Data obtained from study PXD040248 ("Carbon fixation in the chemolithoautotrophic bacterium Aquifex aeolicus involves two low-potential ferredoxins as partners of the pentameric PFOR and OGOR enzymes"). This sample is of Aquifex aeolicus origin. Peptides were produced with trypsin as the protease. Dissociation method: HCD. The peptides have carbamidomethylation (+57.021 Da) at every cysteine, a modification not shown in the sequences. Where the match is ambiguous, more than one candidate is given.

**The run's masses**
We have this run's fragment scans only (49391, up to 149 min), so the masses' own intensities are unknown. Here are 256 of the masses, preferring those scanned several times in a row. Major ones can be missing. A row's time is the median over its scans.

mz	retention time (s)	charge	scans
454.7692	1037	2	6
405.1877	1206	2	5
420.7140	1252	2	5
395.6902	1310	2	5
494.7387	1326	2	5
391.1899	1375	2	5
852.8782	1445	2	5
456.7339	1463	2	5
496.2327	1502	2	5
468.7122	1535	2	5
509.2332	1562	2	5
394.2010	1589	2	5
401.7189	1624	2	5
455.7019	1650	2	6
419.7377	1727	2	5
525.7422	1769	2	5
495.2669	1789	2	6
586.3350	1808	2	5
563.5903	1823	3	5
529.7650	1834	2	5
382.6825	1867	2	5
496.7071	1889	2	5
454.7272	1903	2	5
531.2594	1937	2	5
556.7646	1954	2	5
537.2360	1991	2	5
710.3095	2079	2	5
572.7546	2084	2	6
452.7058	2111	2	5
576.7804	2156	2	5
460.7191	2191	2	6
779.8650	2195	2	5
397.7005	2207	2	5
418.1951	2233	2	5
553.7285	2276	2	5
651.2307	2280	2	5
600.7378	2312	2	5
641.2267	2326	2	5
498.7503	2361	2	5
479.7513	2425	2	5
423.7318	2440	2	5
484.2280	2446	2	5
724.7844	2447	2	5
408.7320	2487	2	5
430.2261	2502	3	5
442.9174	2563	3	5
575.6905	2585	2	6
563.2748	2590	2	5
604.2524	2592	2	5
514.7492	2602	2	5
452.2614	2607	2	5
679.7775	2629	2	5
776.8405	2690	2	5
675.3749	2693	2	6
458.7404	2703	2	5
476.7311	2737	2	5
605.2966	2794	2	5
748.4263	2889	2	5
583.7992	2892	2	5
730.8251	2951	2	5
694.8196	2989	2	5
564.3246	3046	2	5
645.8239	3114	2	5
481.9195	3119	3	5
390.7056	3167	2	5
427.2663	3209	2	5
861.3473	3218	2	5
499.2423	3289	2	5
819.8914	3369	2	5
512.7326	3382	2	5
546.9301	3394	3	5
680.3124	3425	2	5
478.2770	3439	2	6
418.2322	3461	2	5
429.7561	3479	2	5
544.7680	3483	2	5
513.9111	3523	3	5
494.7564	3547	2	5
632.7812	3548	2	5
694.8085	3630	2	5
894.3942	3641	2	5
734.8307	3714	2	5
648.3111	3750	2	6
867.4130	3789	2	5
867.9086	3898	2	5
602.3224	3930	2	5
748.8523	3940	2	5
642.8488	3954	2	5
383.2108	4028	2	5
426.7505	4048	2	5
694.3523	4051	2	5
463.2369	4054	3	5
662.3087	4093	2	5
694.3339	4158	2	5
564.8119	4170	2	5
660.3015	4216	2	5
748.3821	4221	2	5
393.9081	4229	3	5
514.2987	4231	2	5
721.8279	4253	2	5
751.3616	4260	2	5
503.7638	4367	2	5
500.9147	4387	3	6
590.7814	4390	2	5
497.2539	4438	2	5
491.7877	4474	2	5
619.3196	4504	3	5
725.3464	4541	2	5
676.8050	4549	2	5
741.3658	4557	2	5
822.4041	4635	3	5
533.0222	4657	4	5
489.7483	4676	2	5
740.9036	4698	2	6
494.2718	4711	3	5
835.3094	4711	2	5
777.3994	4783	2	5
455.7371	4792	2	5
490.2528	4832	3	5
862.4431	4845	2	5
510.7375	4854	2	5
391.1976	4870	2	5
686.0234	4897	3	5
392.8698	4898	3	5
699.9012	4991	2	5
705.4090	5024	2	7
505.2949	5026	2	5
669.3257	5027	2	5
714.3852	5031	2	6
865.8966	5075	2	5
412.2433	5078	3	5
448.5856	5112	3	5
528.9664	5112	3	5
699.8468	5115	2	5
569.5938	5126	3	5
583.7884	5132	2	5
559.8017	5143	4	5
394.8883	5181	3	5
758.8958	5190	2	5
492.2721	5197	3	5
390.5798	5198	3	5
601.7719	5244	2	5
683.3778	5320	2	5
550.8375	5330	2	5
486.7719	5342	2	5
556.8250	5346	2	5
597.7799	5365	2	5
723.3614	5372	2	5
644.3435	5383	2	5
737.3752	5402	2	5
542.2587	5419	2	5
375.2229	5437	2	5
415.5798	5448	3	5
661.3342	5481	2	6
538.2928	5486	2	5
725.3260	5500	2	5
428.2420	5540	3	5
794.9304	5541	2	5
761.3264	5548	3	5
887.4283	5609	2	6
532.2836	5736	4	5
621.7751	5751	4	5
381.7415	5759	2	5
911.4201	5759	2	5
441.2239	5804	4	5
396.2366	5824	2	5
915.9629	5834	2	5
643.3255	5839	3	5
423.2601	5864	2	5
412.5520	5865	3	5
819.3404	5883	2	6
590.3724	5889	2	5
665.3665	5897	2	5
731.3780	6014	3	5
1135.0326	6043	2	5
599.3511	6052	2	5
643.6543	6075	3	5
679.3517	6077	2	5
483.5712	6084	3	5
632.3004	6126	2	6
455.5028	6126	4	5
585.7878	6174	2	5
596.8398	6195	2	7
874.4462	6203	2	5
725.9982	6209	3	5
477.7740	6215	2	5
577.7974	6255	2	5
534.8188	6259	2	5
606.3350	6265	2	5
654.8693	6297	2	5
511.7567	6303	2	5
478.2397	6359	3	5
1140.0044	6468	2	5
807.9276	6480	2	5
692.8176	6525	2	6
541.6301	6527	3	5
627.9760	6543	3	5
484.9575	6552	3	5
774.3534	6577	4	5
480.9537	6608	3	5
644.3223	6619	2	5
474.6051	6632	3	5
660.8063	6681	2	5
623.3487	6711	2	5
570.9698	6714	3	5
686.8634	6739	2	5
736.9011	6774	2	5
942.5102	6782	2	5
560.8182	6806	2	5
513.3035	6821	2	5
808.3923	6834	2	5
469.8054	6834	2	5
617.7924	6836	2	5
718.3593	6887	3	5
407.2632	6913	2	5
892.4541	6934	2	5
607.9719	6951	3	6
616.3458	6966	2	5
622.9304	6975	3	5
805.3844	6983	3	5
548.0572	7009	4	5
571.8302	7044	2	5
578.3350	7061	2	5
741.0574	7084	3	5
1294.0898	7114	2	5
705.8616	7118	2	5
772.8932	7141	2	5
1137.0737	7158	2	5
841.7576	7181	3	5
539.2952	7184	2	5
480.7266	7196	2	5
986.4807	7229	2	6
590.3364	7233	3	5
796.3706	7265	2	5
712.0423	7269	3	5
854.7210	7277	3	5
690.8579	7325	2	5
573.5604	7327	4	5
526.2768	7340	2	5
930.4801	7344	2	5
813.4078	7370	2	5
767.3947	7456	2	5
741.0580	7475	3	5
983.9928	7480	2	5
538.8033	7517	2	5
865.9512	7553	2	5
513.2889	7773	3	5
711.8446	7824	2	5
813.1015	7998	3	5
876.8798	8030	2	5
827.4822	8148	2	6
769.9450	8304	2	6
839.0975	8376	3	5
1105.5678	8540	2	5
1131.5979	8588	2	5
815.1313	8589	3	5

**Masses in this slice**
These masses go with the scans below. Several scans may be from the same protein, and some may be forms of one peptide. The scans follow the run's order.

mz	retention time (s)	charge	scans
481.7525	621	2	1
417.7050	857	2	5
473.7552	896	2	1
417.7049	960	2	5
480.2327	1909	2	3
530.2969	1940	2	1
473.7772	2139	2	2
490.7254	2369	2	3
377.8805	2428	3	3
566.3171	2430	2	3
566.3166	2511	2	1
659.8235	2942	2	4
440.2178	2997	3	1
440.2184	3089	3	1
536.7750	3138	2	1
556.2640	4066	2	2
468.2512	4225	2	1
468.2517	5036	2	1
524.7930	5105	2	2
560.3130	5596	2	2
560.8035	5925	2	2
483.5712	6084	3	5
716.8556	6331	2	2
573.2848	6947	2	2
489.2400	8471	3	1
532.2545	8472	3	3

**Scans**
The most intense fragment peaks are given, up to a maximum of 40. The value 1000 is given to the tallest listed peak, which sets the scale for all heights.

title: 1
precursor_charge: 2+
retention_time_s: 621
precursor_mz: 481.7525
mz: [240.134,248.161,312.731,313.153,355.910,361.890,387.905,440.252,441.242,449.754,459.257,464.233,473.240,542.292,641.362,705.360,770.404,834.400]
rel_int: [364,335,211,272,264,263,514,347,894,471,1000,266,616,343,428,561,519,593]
Hits:
1. KEVM[+15.9949]PNTK | 0.99
Source protein: Pyruvate carboxylase c-terminal domain (pycA, O67484)
Interpreted peaks: 240.134 (b2-H2O) | 248.161 (y2) | 313.153 (PNT internal) | 440.252 (b4-CH4SO) | 441.242 (y4-H2O) | 449.754 (parent-CH4SO^2) | 459.257 (y4) | 473.240 (parent-NH3^2) | 542.292 (y5-CH4SO) | 641.362 (y6-CH4SO) | 705.360 (y6) | 770.404 (y7-CH4SO) | 834.400 (y7)

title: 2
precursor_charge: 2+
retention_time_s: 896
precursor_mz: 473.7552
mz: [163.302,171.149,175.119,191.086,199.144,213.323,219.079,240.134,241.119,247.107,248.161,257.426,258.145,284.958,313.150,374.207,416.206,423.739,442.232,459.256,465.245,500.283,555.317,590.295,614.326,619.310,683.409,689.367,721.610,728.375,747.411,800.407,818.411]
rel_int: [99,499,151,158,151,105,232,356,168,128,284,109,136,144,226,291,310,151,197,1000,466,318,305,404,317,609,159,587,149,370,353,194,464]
Compared with scan 1, the neutral mass is about 15.99 Da lighter. Shared peaks include scan 1's y2 and y4. Shifted by that mass: that scan's y6 to 689.367, y7 to 818.411.
Hits:
1. KEVMPNTK | 0.99
Source protein: Pyruvate carboxylase c-terminal domain (pycA, O67484)
Interpreted peaks: 240.134 (b2-H2O) | 241.119 (b2-NH3) | 248.161 (y2) | 258.145 (b2) | 313.150 (PNT internal) | 442.232 (y4-NH3) | 459.256 (y4) | 465.245 (parent-NH3^2) | 590.295 (y5) | 689.367 (y6) | 800.407 (b7) | 818.411 (y7)

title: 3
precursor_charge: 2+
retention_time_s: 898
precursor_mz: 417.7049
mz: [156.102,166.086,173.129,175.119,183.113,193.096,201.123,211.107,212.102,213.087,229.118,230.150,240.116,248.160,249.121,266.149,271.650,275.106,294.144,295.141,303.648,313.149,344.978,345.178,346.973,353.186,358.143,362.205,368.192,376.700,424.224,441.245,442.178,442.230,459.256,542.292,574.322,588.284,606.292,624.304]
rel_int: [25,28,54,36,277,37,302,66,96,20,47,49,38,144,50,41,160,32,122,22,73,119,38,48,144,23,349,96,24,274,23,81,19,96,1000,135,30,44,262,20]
Hits:
1. EVM[+15.9949]PNTK | 0.99
Source protein: Pyruvate carboxylase c-terminal domain (pycA, O67484)
Interpreted peaks: 201.123 (a2) | 211.107 (b2-H2O) | 212.102 (PN internal) | 229.118 (b2) | 230.150 (y2-H2O) | 248.160 (y2) | 271.650 (y5-CH4SO^2) | 295.141 (PNT-H2O internal) | 303.648 (y5^2) | 313.149 (PNT internal) | 345.178 (y3-NH3) | 353.186 (y6^2) | 358.143 (b3-H2O) | 362.205 (y3) | 441.245 (y4-H2O) | 442.230 (y4-NH3) | 459.256 (y4) | 542.292 (y5-CH4SO) | 588.284 (y5-H2O) | 606.292 (y5)

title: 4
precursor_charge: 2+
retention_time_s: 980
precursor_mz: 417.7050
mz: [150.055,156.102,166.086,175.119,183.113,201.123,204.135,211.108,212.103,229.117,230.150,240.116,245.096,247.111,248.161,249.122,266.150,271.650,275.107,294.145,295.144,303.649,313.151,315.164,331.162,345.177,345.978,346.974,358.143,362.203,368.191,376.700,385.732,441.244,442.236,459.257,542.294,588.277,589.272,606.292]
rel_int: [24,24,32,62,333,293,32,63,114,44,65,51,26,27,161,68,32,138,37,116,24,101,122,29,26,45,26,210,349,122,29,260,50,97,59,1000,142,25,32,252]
The same precursor as scan 3. Recurring here: that scan's b2, y2, y3, y4, y5 and y5^2.
Hits:
1. EVM[+15.9949]PNTK | 0.99
Source protein: Pyruvate carboxylase c-terminal domain (pycA, O67484)
Interpreted peaks: 201.123 (a2) | 211.108 (b2-H2O) | 212.103 (PN internal) | 229.117 (b2) | 230.150 (y2-H2O) | 245.096 (M[+15.9949]P internal) | 247.111 (VM[+15.9949] internal) | 248.161 (y2) | 271.650 (y5-CH4SO^2) | 303.649 (y5^2) | 313.151 (PNT internal) | 345.177 (y3-NH3) | 358.143 (b3-H2O) | 362.203 (y3) | 441.244 (y4-H2O) | 459.257 (y4) | 542.294 (y5-CH4SO) | 588.277 (y5-H2O) | 589.272 (y5-NH3) | 606.292 (y5)

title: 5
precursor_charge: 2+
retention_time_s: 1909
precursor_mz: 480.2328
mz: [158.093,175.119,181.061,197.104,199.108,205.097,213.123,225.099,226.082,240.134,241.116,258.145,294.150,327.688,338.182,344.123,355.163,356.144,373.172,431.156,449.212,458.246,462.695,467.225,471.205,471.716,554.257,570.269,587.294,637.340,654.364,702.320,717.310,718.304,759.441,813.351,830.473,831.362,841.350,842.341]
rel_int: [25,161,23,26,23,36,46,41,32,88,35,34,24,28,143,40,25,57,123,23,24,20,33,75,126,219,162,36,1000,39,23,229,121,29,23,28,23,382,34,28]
Hits:
1. KEDPWER | 0.95
Source protein: Pyruvate carboxylase c-terminal domain (pycA, O67484)
Interpreted peaks: 158.093 (y1-NH3) | 175.119 (y1) | 240.134 (b2-H2O) | 241.116 (b2-NH3) | 258.145 (b2) | 294.150 (y4^2) | 355.163 (b3-H2O) | 356.144 (b3-NH3) | 373.172 (b3) | 471.716 (parent-NH3^2) | 570.269 (y4-NH3) | 587.294 (y4) | 702.320 (y5) | 813.351 (y6-H2O) | 831.362 (y6)

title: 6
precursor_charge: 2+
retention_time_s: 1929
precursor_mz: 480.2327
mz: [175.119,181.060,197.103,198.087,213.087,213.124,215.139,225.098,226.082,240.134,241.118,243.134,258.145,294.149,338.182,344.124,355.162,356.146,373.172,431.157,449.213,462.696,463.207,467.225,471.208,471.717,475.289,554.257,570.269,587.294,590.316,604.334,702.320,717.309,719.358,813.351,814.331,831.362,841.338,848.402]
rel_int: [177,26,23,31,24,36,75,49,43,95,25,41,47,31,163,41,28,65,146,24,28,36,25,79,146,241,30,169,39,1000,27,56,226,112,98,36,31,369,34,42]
Same precursor as scan 5 and at about the same time. Recurring here: scan 5's b2, b3, y1, y4, y4^2, y5 and y6.
Hits:
1. KEDPWER | 0.95
Source protein: Pyruvate carboxylase c-terminal domain (pycA, O67484)
Interpreted peaks: 175.119 (y1) | 213.087 (DP internal) | 240.134 (b2-H2O) | 241.118 (b2-NH3) | 258.145 (b2) | 294.149 (y4^2) | 355.162 (b3-H2O) | 356.146 (b3-NH3) | 373.172 (b3) | 471.717 (parent-NH3^2) | 570.269 (y4-NH3) | 587.294 (y4) | 702.320 (y5) | 813.351 (y6-H2O) | 814.331 (y6-NH3) | 831.362 (y6)

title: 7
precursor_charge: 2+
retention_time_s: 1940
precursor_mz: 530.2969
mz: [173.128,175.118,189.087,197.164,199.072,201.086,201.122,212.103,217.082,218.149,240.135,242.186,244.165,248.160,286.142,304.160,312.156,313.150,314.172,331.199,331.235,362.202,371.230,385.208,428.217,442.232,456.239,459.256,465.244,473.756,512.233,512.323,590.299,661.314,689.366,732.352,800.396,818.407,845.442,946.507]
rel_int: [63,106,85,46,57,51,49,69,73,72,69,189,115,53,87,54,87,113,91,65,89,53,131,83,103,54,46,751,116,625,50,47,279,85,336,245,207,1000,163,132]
Compared with scan 2, the neutral mass is about 113.08 Da heavier. The peaks in common include that scan's y2, y4, y5, y6 and y7. Moved by the same mass: scan 2's b2 to 371.230 (b3 here).
Hits:
1. IKEVMPNTK | 0.99
Source protein: Pyruvate carboxylase c-terminal domain (pycA, O67484)
Interpreted peaks: 212.103 (PN internal) | 242.186 (b2) | 248.160 (y2) | 313.150 (PNT internal) | 362.202 (y3) | 371.230 (b3) | 442.232 (y4-NH3) | 459.256 (y4) | 465.244 (y8-NH3^2) | 473.756 (y8^2) | 590.299 (y5) | 689.366 (y6) | 800.396 (y7-H2O) | 818.407 (y7) | 946.507 (y8)

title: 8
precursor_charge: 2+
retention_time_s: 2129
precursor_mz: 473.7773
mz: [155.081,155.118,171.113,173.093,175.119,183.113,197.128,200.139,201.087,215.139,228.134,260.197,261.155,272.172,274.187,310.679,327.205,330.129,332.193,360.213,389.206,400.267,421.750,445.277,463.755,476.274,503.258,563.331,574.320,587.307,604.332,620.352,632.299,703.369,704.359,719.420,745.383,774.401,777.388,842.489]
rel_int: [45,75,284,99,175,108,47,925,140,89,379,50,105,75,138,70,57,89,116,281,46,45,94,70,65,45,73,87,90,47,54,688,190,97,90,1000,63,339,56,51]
Hits:
1. NIVGYKPR | 0.99
Source protein: Pyruvate carboxylase c-terminal domain (pycA, O67484)
Interpreted peaks: 175.119 (y1) | 200.139 (a2) | 228.134 (b2) | 272.172 (y2) | 310.679 (y5^2) | 327.205 (b3) | 360.213 (y6^2) | 400.267 (y3) | 563.331 (y4) | 620.352 (y5) | 719.420 (y6)

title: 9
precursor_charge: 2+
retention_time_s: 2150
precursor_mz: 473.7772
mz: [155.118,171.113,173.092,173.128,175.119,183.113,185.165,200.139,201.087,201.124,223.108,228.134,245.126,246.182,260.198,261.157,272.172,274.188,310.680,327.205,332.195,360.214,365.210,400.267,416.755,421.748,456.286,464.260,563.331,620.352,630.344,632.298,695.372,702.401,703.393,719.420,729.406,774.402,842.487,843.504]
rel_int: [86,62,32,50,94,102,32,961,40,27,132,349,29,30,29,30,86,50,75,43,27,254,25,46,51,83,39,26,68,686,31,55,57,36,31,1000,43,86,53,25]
Same precursor as scan 8 and at about the same time. Recurring here: that scan's y1, y2, y3, y4, y5, y5^2, y6 and y6^2.
Hits:
1. NIVGYKPR | 0.99
Source protein: Pyruvate carboxylase c-terminal domain (pycA, O67484)
Interpreted peaks: 175.119 (y1) | 200.139 (a2) | 228.134 (b2) | 272.172 (y2) | 310.680 (y5^2) | 327.205 (b3) | 360.214 (y6^2) | 400.267 (y3) | 416.755 (y7^2) | 563.331 (y4) | 620.352 (y5) | 719.420 (y6)

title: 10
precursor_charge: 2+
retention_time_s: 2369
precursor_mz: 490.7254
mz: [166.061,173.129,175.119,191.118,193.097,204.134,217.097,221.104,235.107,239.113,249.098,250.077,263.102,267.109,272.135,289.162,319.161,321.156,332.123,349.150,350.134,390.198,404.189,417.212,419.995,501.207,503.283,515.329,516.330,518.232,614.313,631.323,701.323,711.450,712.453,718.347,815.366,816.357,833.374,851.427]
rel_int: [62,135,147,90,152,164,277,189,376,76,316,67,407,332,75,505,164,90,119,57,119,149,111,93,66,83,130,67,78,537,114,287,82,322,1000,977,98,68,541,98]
Hits:
1. FDSLNDNR | 0.99
Source protein: Pyruvate carboxylase c-terminal domain (pycA, O67484)
Interpreted peaks: 175.119 (y1) | 235.107 (a2) | 263.102 (b2) | 272.135 (y2-NH3) | 289.162 (y2) | 332.123 (b3-H2O) | 350.134 (b3) | 404.189 (y3) | 501.207 (y4-NH3) | 518.232 (y4) | 701.323 (y6-NH3) | 718.347 (y6) | 815.366 (y7-H2O) | 833.374 (y7)

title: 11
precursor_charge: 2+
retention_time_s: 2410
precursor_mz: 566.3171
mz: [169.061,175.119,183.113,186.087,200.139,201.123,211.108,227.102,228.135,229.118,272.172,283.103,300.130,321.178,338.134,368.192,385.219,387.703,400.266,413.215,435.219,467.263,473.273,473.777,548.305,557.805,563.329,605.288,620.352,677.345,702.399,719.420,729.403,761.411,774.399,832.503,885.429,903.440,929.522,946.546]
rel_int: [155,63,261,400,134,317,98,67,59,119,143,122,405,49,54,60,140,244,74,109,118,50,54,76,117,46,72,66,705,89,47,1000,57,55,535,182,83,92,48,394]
Compared with scan 8, the neutral mass is about 185.08 Da heavier. The peaks in common include scan 8's y1, y2, y3, y4, y5 and y6. Shifted by that mass: that scan's b2 to 413.215 (b4 here).
Hits:
1. GQNIVGYKPR | 0.99
Source protein: Pyruvate carboxylase c-terminal domain (pycA, O67484)
Interpreted peaks: 169.061 (b2-NH3) | 175.119 (y1) | 186.087 (b2) | 200.139 (NI-CO internal) | 228.135 (NI internal) | 272.172 (y2) | 283.103 (b3-NH3) | 300.130 (b3) | 385.219 (a4) | 400.266 (y3) | 413.215 (b4) | 473.777 (y8^2) | 557.805 (parent-NH3^2) | 563.329 (y4) | 620.352 (y5) | 702.399 (y6-NH3) | 719.420 (y6) | 832.503 (y7) | 929.522 (y8-NH3) | 946.546 (y8)

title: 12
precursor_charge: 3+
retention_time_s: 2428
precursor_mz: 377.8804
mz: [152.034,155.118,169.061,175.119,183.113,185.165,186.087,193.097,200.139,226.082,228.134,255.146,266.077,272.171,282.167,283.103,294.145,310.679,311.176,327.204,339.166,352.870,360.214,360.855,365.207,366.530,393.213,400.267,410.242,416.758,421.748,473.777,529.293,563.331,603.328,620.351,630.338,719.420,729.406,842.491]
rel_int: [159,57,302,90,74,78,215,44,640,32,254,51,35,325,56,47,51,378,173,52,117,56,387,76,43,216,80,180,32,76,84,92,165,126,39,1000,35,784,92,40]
Same neutral mass as scan 11, at another charge and at about the same time. The peaks in common include that scan's b2, y1, y2, y3, y4, y5, y6 and y8^2.
Hits:
1. GQNIVGYKPR | 0.99
Source protein: Pyruvate carboxylase c-terminal domain (pycA, O67484)
Interpreted peaks: 169.061 (b2-NH3) | 175.119 (y1) | 186.087 (b2) | 200.139 (NI-CO internal) | 228.134 (NI internal) | 255.146 (y2-NH3) | 272.171 (y2) | 282.167 (y4^2) | 283.103 (b3-NH3) | 310.679 (y5^2) | 327.204 (NIV internal) | 360.214 (y6^2) | 400.267 (y3) | 416.758 (y7^2) | 473.777 (y8^2) | 529.293 (y9-NH3^2) | 563.331 (y4) | 603.328 (y5-NH3) | 620.351 (y5) | 719.420 (y6)

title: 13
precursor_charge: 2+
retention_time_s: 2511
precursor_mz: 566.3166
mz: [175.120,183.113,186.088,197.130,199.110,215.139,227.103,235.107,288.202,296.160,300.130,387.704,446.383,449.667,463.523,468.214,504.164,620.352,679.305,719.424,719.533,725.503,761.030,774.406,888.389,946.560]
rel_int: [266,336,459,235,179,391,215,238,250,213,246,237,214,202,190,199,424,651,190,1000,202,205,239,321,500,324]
Same neutral mass as scan 12, in a different charge state. The peaks in common include that scan's b2, y1, y5 and y6.
Hits:
1. GQNIVGYKPR | 0.99
Source protein: Pyruvate carboxylase c-terminal domain (pycA, O67484)
Interpreted peaks: 175.120 (y1) | 186.088 (b2) | 300.130 (b3) | 620.352 (y5) | 719.424 (y6) | 946.560 (y8)

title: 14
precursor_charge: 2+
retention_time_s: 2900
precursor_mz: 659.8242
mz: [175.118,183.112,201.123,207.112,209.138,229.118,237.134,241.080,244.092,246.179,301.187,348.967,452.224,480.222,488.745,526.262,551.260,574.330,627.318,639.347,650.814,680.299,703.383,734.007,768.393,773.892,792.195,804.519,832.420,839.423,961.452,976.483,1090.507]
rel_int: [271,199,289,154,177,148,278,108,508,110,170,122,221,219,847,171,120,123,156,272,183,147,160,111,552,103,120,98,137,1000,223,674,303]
Hits:
1. GGEVHAEISYTR | 0.99
Source protein: Pyruvate carboxylase c-terminal domain (pycA, O67484)
Interpreted peaks: 175.118 (y1) | 183.112 (IS-H2O internal) | 201.123 (IS internal) | 209.138 (VH-CO internal) | 229.118 (EV internal) | 237.134 (VH internal) | 244.092 (b3) | 452.224 (a5) | 480.222 (b5) | 488.745 (y8^2) | 526.262 (y4) | 551.260 (b6) | 639.347 (y5) | 650.814 (parent-H2O^2) | 680.299 (b7) | 768.393 (y6) | 839.423 (y7) | 976.483 (y8)

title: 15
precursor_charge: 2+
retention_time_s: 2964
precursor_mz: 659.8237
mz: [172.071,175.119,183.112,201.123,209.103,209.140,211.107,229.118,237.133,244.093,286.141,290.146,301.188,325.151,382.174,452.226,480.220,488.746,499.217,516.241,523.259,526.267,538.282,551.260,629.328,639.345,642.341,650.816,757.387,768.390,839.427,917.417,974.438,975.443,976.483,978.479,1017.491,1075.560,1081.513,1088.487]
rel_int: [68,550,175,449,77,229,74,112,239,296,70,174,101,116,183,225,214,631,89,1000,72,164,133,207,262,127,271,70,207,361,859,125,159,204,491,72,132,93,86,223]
Same precursor as scan 14. Shared peaks include that scan's b6, y1, y4, y5, y6, y7, y8 and y8^2.
Hits:
1. GGEVHAEISYTR | 0.99
Source protein: Pyruvate carboxylase c-terminal domain (pycA, O67484)
Interpreted peaks: 175.119 (y1) | 183.112 (IS-H2O internal) | 201.123 (IS internal) | 209.103 (HA internal) | 209.140 (VH-CO internal) | 211.107 (EV-H2O internal) | 229.118 (EV internal) | 237.133 (VH internal) | 244.093 (b3) | 286.141 (GEV internal) | 325.151 (b4-H2O) | 452.226 (a5) | 480.220 (b5) | 488.746 (y8^2) | 523.259 (a6) | 526.267 (y4) | 538.282 (y9^2) | 551.260 (b6) | 639.345 (y5) | 650.816 (parent-H2O^2) | 768.390 (y6) | 839.427 (y7) | 976.483 (y8) | 1075.560 (y9)

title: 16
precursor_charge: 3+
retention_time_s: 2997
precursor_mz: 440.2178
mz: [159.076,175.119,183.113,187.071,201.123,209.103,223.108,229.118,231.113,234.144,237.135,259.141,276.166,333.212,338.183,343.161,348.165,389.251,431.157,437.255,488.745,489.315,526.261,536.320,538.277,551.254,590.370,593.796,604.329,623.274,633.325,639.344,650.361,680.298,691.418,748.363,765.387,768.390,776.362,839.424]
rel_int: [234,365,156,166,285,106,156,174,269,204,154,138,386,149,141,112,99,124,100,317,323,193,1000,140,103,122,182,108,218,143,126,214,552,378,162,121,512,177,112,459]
Same neutral mass as scan 15, in a different charge state. Recurring here: that scan's b6, y1, y4, y5, y6, y7, y8^2 and y9^2.
Hits:
1. GGEVHAEISYTR | 0.99
Source protein: Pyruvate carboxylase c-terminal domain (pycA, O67484)
Interpreted peaks: 159.076 (GE-CO internal) | 175.119 (y1) | 183.113 (IS-H2O internal) | 187.071 (GE internal) | 201.123 (IS internal) | 209.103 (HA internal) | 229.118 (EV internal) | 237.135 (VH internal) | 259.141 (y2-NH3) | 276.166 (y2) | 343.161 (b4) | 488.745 (y8^2) | 526.261 (y4) | 538.277 (y9^2) | 551.254 (b6) | 593.796 (y10-H2O^2) | 639.344 (y5) | 680.298 (b7) | 768.390 (y6) | 839.424 (y7)

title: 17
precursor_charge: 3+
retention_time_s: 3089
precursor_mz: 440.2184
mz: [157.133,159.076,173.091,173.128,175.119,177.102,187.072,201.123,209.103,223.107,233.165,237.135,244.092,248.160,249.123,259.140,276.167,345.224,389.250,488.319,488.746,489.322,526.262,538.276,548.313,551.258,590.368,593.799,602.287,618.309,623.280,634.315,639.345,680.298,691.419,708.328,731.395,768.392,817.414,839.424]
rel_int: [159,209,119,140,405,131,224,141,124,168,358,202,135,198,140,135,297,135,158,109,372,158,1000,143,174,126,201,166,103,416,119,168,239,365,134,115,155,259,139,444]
The same neutral mass as scan 14, in a different charge state, but 3 min later. Shared peaks include that scan's b6, b7, y1, y4, y5, y6, y7 and y8^2.
Hits:
1. GGEVHAEISYTR | 0.99
Source protein: Pyruvate carboxylase c-terminal domain (pycA, O67484)
Interpreted peaks: 159.076 (GE-CO internal) | 173.128 (IS-CO internal) | 175.119 (y1) | 187.072 (GE internal) | 201.123 (IS internal) | 209.103 (HA internal) | 237.135 (VH internal) | 244.092 (b3) | 259.140 (y2-NH3) | 276.167 (y2) | 488.746 (y8^2) | 526.262 (y4) | 538.276 (y9^2) | 551.258 (b6) | 593.799 (y10-H2O^2) | 639.345 (y5) | 680.298 (b7) | 768.392 (y6) | 839.424 (y7)

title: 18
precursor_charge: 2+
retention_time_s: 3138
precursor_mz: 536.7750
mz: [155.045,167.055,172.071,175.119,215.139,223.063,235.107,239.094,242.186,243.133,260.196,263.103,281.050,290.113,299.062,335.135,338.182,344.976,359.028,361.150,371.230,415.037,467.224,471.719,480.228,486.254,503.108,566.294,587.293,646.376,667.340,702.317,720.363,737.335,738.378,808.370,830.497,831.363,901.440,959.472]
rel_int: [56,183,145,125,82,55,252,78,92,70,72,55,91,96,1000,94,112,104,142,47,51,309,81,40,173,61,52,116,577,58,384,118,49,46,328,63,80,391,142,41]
Relative to scan 5, this peptide measures about 113.08 Da heavier. Recurring here: scan 5's y1, y4, y5 and y6. Moved by the same mass: that scan's b2 to 371.230 (b3 here), b3 to 486.254 (b4 here).
Hits:
1. LKEDPWER | 0.99
Source protein: Pyruvate carboxylase c-terminal domain (pycA, O67484)
Interpreted peaks: 175.119 (y1) | 242.186 (b2) | 371.230 (b3) | 471.719 (y7-NH3^2) | 480.228 (y7^2) | 486.254 (b4) | 587.293 (y4) | 702.317 (y5) | 831.363 (y6) | 959.472 (y7)

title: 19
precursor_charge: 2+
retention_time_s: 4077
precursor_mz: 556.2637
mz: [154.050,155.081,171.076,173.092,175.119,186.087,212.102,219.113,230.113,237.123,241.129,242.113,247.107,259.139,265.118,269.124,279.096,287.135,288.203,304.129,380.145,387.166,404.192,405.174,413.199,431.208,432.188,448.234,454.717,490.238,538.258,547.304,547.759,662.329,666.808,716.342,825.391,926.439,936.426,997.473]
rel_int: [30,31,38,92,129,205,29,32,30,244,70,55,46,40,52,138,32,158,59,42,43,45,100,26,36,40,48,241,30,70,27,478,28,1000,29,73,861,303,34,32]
Hits:
1. GGATYDVCLR | 0.99
Source protein: Pyruvate carboxylase c-terminal domain (pycA, O67484)
Interpreted peaks: 155.081 (AT-H2O internal) | 173.092 (AT internal) | 175.119 (y1) | 186.087 (b3) | 212.102 (GAT-H2O internal) | 230.113 (GAT internal) | 237.123 (TY-CO internal) | 247.107 (TY-H2O internal) | 259.139 (a4) | 265.118 (TY internal) | 269.124 (b4-H2O) | 279.096 (YD internal) | 287.135 (b4) | 288.203 (y2) | 380.145 (TYD internal) | 404.192 (y6-H2O^2) | 413.199 (y6^2) | 431.208 (y3-NH3) | 432.188 (b5-H2O) | 448.234 (y3) | 454.717 (y7-H2O^2) | 490.238 (y8-H2O^2) | 547.304 (y4) | 662.329 (y5) | 825.391 (y6) | 926.439 (y7) | 997.473 (y8)

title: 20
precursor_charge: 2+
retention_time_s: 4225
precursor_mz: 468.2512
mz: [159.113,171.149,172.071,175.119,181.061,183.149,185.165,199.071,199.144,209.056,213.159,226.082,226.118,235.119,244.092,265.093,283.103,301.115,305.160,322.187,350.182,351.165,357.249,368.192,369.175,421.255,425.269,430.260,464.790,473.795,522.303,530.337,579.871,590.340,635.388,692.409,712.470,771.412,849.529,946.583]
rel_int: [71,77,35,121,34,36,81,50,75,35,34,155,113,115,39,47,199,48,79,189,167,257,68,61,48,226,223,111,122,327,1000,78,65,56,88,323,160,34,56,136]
Hits:
1. ENGITVFR | 0.99
Source protein: Pyruvate carboxylase c-terminal domain (pycA, O67484)
Interpreted peaks: 172.071 (NG internal) | 175.119 (y1) | 226.082 (b2-H2O) | 244.092 (b2) | 283.103 (b3-H2O) | 301.115 (b3) | 305.160 (y2-NH3) | 322.187 (y2) | 421.255 (y3) | 522.303 (y4) | 635.388 (y5) | 692.409 (y6)

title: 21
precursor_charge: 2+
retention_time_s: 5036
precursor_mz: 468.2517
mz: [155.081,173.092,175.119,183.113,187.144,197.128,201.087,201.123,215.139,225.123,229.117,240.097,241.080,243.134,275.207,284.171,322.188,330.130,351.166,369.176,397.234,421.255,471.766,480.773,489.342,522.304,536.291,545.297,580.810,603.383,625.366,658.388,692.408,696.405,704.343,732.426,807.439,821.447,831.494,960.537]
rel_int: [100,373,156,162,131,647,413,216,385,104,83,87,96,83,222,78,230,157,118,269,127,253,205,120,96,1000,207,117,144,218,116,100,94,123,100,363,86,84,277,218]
Same precursor as scan 20, but 14 min later. Recurring here: scan 20's y1, y2, y3, y4 and y6.
Hits:
1. ENGITVFR | 0.99
Source protein: Pyruvate carboxylase c-terminal domain (pycA, O67484)
Interpreted peaks: 175.119 (y1) | 322.188 (y2) | 421.255 (y3) | 522.304 (y4) | 692.408 (y6)

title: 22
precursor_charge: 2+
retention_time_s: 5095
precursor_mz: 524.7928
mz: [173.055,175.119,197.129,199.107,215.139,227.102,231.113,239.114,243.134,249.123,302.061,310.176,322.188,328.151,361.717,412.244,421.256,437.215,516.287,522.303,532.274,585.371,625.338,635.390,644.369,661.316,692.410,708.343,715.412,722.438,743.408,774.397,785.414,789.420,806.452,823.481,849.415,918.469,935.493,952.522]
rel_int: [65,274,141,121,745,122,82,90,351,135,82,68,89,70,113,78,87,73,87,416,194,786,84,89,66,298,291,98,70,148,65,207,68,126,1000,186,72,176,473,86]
Relative to scan 21, the neutral mass is about 113.08 Da heavier. The peaks in common include scan 21's y1, y2, y3, y4 and y6.
Hits:
1. IENGITVFR | 0.99
Source protein: Pyruvate carboxylase c-terminal domain (pycA, O67484)
Interpreted peaks: 175.119 (y1) | 215.139 (a2) | 243.134 (b2) | 322.188 (y2) | 421.256 (y3) | 522.303 (y4) | 635.390 (y5) | 692.410 (y6) | 789.420 (y7-NH3) | 806.452 (y7) | 918.469 (y8-NH3) | 935.493 (y8)

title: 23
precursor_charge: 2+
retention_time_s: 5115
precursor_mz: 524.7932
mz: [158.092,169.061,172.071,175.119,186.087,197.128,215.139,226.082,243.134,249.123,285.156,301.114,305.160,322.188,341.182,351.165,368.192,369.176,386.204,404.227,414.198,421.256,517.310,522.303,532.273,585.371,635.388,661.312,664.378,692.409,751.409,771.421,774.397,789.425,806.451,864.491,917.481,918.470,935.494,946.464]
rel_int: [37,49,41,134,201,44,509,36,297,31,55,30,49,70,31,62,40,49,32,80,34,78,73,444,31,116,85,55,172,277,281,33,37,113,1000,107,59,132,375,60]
Same precursor as scan 22 and at about the same time. The peaks in common include that scan's y1, y2, y3, y4, y5, y6, y7 and y8.
Hits:
1. IENGITVFR | 0.99
Source protein: Pyruvate carboxylase c-terminal domain (pycA, O67484)
Interpreted peaks: 158.092 (y1-NH3) | 172.071 (NG internal) | 175.119 (y1) | 215.139 (a2) | 243.134 (b2) | 285.156 (NGI internal) | 301.114 (ENG internal) | 305.160 (y2-NH3) | 322.188 (y2) | 386.204 (a4) | 404.227 (y3-NH3) | 414.198 (b4) | 421.256 (y3) | 522.303 (y4) | 635.388 (y5) | 692.409 (y6) | 789.425 (y7-NH3) | 806.451 (y7) | 917.481 (y8-H2O) | 918.470 (y8-NH3) | 935.494 (y8)

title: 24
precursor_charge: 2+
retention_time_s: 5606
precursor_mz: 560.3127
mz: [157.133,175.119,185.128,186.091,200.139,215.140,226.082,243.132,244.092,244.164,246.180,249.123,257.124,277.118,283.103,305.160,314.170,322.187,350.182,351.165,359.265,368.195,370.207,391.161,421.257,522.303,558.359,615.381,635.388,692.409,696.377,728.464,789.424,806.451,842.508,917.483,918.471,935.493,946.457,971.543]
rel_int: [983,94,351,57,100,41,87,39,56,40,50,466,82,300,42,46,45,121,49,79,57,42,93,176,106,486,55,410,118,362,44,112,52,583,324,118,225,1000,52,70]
Compared with scan 23, the neutral mass is about 71.04 Da heavier. The peaks in common include scan 23's y1, y2, y3, y4, y5, y6, y7 and y8. Moved by the same mass: scan 23's b2 to 314.170 (b3 here).
Hits:
1. AIENGITVFR | 0.99
Source protein: Pyruvate carboxylase c-terminal domain (pycA, O67484)
Interpreted peaks: 157.133 (a2) | 175.119 (y1) | 185.128 (b2) | 215.140 (IT internal) | 226.082 (EN-H2O internal) | 243.132 (IE internal) | 244.092 (EN internal) | 305.160 (y2-NH3) | 314.170 (b3) | 322.187 (y2) | 421.257 (y3) | 522.303 (y4) | 635.388 (y5) | 692.409 (y6) | 789.424 (y7-NH3) | 806.451 (y7) | 917.483 (y8-H2O) | 918.471 (y8-NH3) | 935.493 (y8)

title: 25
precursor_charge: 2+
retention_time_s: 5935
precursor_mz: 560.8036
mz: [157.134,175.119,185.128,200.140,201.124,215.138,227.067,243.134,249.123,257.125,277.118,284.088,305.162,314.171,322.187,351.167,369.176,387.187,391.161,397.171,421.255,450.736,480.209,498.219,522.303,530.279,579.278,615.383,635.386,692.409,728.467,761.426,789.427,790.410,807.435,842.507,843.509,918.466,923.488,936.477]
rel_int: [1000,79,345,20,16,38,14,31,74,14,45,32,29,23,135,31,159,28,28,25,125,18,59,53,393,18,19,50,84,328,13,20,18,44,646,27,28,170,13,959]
Against scan 24, this peptide measures about 0.98 Da heavier. Shared peaks include scan 24's b2, b3, y1, y2, y3, y4, y5 and y6. Shifted by that mass: that scan's y7 to 807.435, y8 to 936.477.
Hits:
1. AIEN[+0.9840]GITVFR | 0.99
Source protein: Pyruvate carboxylase c-terminal domain (pycA, O67484)
Interpreted peaks: 157.134 (a2) | 175.119 (y1) | 185.128 (b2) | 201.124 (TV internal) | 215.138 (IT internal) | 243.134 (IE internal) | 305.162 (y2-NH3) | 314.171 (b3) | 322.187 (y2) | 387.187 (N[+0.9840]GIT internal) | 421.255 (y3) | 522.303 (y4) | 635.386 (y5) | 692.409 (y6) | 789.427 (y7-H2O) | 790.410 (y7-NH3) | 807.435 (y7) | 918.466 (y8-H2O) | 936.477 (y8)

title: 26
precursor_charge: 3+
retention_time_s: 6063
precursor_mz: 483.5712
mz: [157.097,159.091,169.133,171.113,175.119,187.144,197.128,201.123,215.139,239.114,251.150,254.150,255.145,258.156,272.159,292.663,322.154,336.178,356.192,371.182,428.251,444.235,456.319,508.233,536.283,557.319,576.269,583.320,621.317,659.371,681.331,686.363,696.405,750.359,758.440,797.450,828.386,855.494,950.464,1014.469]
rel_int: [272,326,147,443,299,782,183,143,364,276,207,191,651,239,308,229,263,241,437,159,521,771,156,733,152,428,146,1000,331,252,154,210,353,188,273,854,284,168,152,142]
Hits:
1. SPIHTYELWM[+15.9949]R | 0.99
Source protein: Pyruvate carboxylase c-terminal domain (pycA, O67484)
Interpreted peaks: 157.097 (a2) | 159.091 (imm. W) | 175.119 (y1) | 258.156 (y2-CH4SO) | 322.154 (y2) | 444.235 (y3-CH4SO) | 508.233 (y3) | 536.283 (b5) | 557.319 (y4-CH4SO) | 576.269 (y8^2) | 621.317 (y4) | 681.331 (y10^2) | 686.363 (y5-CH4SO) | 750.359 (y5) | 828.386 (b7) | 1014.469 (y7)

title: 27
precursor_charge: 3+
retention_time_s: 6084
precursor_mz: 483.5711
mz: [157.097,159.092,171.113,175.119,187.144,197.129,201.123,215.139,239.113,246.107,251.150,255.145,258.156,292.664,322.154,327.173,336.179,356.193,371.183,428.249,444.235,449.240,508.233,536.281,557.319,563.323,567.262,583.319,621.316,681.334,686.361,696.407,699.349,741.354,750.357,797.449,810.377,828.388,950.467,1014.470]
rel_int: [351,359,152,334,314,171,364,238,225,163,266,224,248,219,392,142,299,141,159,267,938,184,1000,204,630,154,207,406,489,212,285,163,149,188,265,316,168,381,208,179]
Same precursor as scan 26 and at about the same time. Shared peaks include that scan's b7, y1, y2, y3, y4, y5, y7 and y10^2.
Hits:
1. SPIHTYELWM[+15.9949]R | 0.99
Source protein: Pyruvate carboxylase c-terminal domain (pycA, O67484)
Interpreted peaks: 157.097 (a2) | 159.092 (imm. W) | 175.119 (y1) | 239.113 (HT internal) | 246.107 (y3-NH3^2) | 251.150 (IH internal) | 258.156 (y2-CH4SO) | 322.154 (y2) | 444.235 (y3-CH4SO) | 508.233 (y3) | 536.281 (b5) | 557.319 (y4-CH4SO) | 567.262 (y8-H2O^2) | 621.316 (y4) | 681.334 (y10^2) | 686.361 (y5-CH4SO) | 699.349 (b6) | 741.354 (PIHTYE internal) | 750.357 (y5) | 810.377 (b7-H2O) | 828.388 (b7) | 950.467 (y7-CH4SO) | 1014.470 (y7)

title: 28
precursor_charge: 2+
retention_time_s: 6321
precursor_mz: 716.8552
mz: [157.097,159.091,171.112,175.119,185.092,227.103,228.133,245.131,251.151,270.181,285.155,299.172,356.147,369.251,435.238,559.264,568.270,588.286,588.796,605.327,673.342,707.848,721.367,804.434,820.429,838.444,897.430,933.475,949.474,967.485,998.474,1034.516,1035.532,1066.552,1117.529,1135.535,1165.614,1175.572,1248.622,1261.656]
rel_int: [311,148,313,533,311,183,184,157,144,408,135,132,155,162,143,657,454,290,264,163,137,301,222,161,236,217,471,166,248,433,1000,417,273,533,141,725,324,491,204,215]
Against scan 27, this peptide measures about 16.00 Da lighter. Shared peaks include scan 27's y1. Moved by the same mass, divided by the ion's charge: scan 27's y4 to 605.327, y7 to 998.474, y10^2 to 673.342.
Hits:
1. SPIHTYELWMR | 0.99
Source protein: Pyruvate carboxylase c-terminal domain (pycA, O67484)
Interpreted peaks: 157.097 (a2) | 159.091 (imm. W) | 175.119 (y1) | 185.092 (b2) | 251.151 (IH internal) | 270.181 (a3) | 435.238 (b4) | 559.264 (y8-H2O^2) | 568.270 (y8^2) | 605.327 (y4) | 673.342 (y10^2) | 707.848 (parent-H2O^2) | 897.430 (y6) | 998.474 (y7) | 1117.529 (y8-H2O) | 1135.535 (y8) | 1248.622 (y9)

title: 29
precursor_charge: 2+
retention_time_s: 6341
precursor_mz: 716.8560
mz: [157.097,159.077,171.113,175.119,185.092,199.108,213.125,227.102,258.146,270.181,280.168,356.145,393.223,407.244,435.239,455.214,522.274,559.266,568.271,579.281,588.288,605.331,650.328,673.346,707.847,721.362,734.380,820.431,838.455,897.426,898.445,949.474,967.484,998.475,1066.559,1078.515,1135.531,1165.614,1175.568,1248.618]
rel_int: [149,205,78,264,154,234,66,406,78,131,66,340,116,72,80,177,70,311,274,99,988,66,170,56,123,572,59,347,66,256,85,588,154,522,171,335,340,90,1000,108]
Same precursor as scan 28 and at about the same time. Shared peaks include scan 28's b4, y1, y6, y7, y8, y8^2, y9 and y10^2.
Hits:
1. SPIHTYELWMR | 0.99
Source protein: Pyruvate carboxylase c-terminal domain (pycA, O67484)
Interpreted peaks: 157.097 (a2) | 175.119 (y1) | 185.092 (b2) | 270.181 (a3) | 280.168 (b3-H2O) | 435.239 (b4) | 559.266 (y8-H2O^2) | 568.271 (y8^2) | 673.346 (y10^2) | 707.847 (parent-H2O^2) | 897.426 (y6) | 998.475 (y7) | 1135.531 (y8) | 1248.618 (y9)

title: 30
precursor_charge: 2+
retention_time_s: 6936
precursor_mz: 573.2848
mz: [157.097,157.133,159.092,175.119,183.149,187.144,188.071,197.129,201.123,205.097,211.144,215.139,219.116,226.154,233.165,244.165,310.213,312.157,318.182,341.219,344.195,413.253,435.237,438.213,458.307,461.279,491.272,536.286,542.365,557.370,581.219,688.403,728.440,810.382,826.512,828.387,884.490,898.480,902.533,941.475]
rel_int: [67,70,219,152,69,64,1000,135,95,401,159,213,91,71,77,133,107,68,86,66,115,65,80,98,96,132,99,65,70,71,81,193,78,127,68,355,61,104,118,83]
Against scan 27, this peptide measures about 303.14 Da lighter. Shared peaks include that scan's b5 and b7. Moved by the same mass: that scan's y3 to 205.097 (y1 here), y4 to 318.182 (y2 here).
Hits:
1. SPIHTYELW | 0.98
Source protein: Pyruvate carboxylase c-terminal domain (pycA, O67484)
Interpreted peaks: 157.097 (a2) | 159.092 (imm. W) | 205.097 (y1) | 318.182 (y2) | 435.237 (b4) | 536.286 (b5) | 810.382 (b7-H2O) | 828.387 (b7) | 941.475 (b8)

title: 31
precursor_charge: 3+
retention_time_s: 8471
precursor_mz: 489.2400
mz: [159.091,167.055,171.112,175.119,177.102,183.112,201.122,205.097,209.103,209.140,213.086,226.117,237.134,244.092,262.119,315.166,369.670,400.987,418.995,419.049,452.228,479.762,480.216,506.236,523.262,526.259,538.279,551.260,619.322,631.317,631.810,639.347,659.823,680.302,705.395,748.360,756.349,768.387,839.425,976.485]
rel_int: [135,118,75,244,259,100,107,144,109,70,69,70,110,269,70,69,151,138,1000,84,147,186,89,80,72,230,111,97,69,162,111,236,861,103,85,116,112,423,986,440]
Compared with scan 14, this peptide measures about 147.06 Da heavier. Shared peaks include scan 14's y1, y4, y5, y6, y7 and y8.
Hits:
1. FGGEVHAEISYTR | 0.99
Source protein: Pyruvate carboxylase c-terminal domain (pycA, O67484)
Interpreted peaks: 175.119 (y1) | 177.102 (a2) | 183.112 (IS-H2O internal) | 201.122 (IS internal) | 205.097 (b2) | 209.103 (HA internal) | 209.140 (VH-CO internal) | 237.134 (VH internal) | 244.092 (GGE internal) | 262.119 (b3) | 526.259 (y4) | 538.279 (y9^2) | 631.317 (y11^2) | 639.347 (y5) | 659.823 (y12^2) | 768.387 (y6) | 839.425 (y7) | 976.485 (y8)

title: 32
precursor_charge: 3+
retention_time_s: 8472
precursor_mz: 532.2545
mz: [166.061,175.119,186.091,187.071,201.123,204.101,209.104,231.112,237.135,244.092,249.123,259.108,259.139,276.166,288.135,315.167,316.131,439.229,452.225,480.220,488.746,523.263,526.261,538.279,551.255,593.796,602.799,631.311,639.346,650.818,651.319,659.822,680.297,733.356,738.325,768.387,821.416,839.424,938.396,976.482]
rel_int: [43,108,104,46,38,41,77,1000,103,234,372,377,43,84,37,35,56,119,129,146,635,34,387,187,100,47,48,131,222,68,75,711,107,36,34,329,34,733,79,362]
Relative to scan 31, this peptide measures about 129.04 Da heavier. Recurring here: scan 31's y4, y5, y6, y7, y8, y9^2, y11^2 and y12^2.
Hits:
1. EFGGEVHAEISYTR | 0.99
Source protein: Pyruvate carboxylase c-terminal domain (pycA, O67484)
Interpreted peaks: 175.119 (y1) | 187.071 (GE internal) | 201.123 (IS internal) | 209.104 (HA internal) | 237.135 (VH internal) | 244.092 (GGE internal) | 249.123 (a2) | 259.108 (b2-H2O) | 259.139 (y2-NH3) | 276.166 (y2) | 316.131 (b3-H2O) | 439.229 (y3) | 488.746 (y8^2) | 526.261 (y4) | 538.279 (y9^2) | 593.796 (y10-H2O^2) | 602.799 (y10^2) | 631.311 (y11^2) | 639.346 (y5) | 650.818 (y12-H2O^2) | 651.319 (y12-H2O^2+i) | 659.822 (y12^2) | 733.356 (y13^2) | 738.325 (b7-H2O) | 768.387 (y6) | 821.416 (y7-H2O) | 839.424 (y7) | 938.396 (b9-H2O) | 976.482 (y8)

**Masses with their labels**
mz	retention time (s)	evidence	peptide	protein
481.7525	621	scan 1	KEVM[+15.9949]PNTK	pycA
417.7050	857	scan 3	EVM[+15.9949]PNTK	pycA
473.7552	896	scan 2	KEVMPNTK	pycA
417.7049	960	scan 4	EVM[+15.9949]PNTK	pycA
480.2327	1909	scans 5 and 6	KEDPWER	pycA
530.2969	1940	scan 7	IKEVMPNTK	pycA
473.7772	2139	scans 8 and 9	NIVGYKPR	pycA
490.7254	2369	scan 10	FDSLNDNR	pycA
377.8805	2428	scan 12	GQNIVGYKPR	pycA
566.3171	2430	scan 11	GQNIVGYKPR	pycA
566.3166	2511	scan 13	GQNIVGYKPR	pycA
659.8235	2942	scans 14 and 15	GGEVHAEISYTR	pycA
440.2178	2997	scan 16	GGEVHAEISYTR	pycA
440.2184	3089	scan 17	GGEVHAEISYTR	pycA
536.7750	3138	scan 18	LKEDPWER	pycA
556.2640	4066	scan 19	GGATYDVCLR	pycA
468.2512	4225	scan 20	ENGITVFR	pycA
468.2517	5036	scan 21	ENGITVFR	pycA
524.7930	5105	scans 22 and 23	IENGITVFR	pycA
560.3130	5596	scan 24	AIENGITVFR	pycA
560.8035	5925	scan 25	AIEN[+0.9840]GITVFR	pycA
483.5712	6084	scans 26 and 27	SPIHTYELWM[+15.9949]R	pycA
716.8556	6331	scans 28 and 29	SPIHTYELWMR	pycA
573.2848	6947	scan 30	SPIHTYELW	pycA
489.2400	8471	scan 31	FGGEVHAEISYTR	pycA
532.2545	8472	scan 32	EFGGEVHAEISYTR	pycA

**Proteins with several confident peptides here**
- Scans 1, 2, 3, 4, 5, 6, 7, 8, 9, 10, 11, 12, 13, 14, 15, 16, 17, 18, 19, 20, 21, 22, 23, 24, 25, 26, 27, 28, 29, 30, 31 and 32: 17 peptides of Pyruvate carboxylase c-terminal domain (pycA, O67484). These scans cover residues 70-79, 81-88, 92-100, 107-116, 128-137, 139-146 and 157-181 of its 655 residues.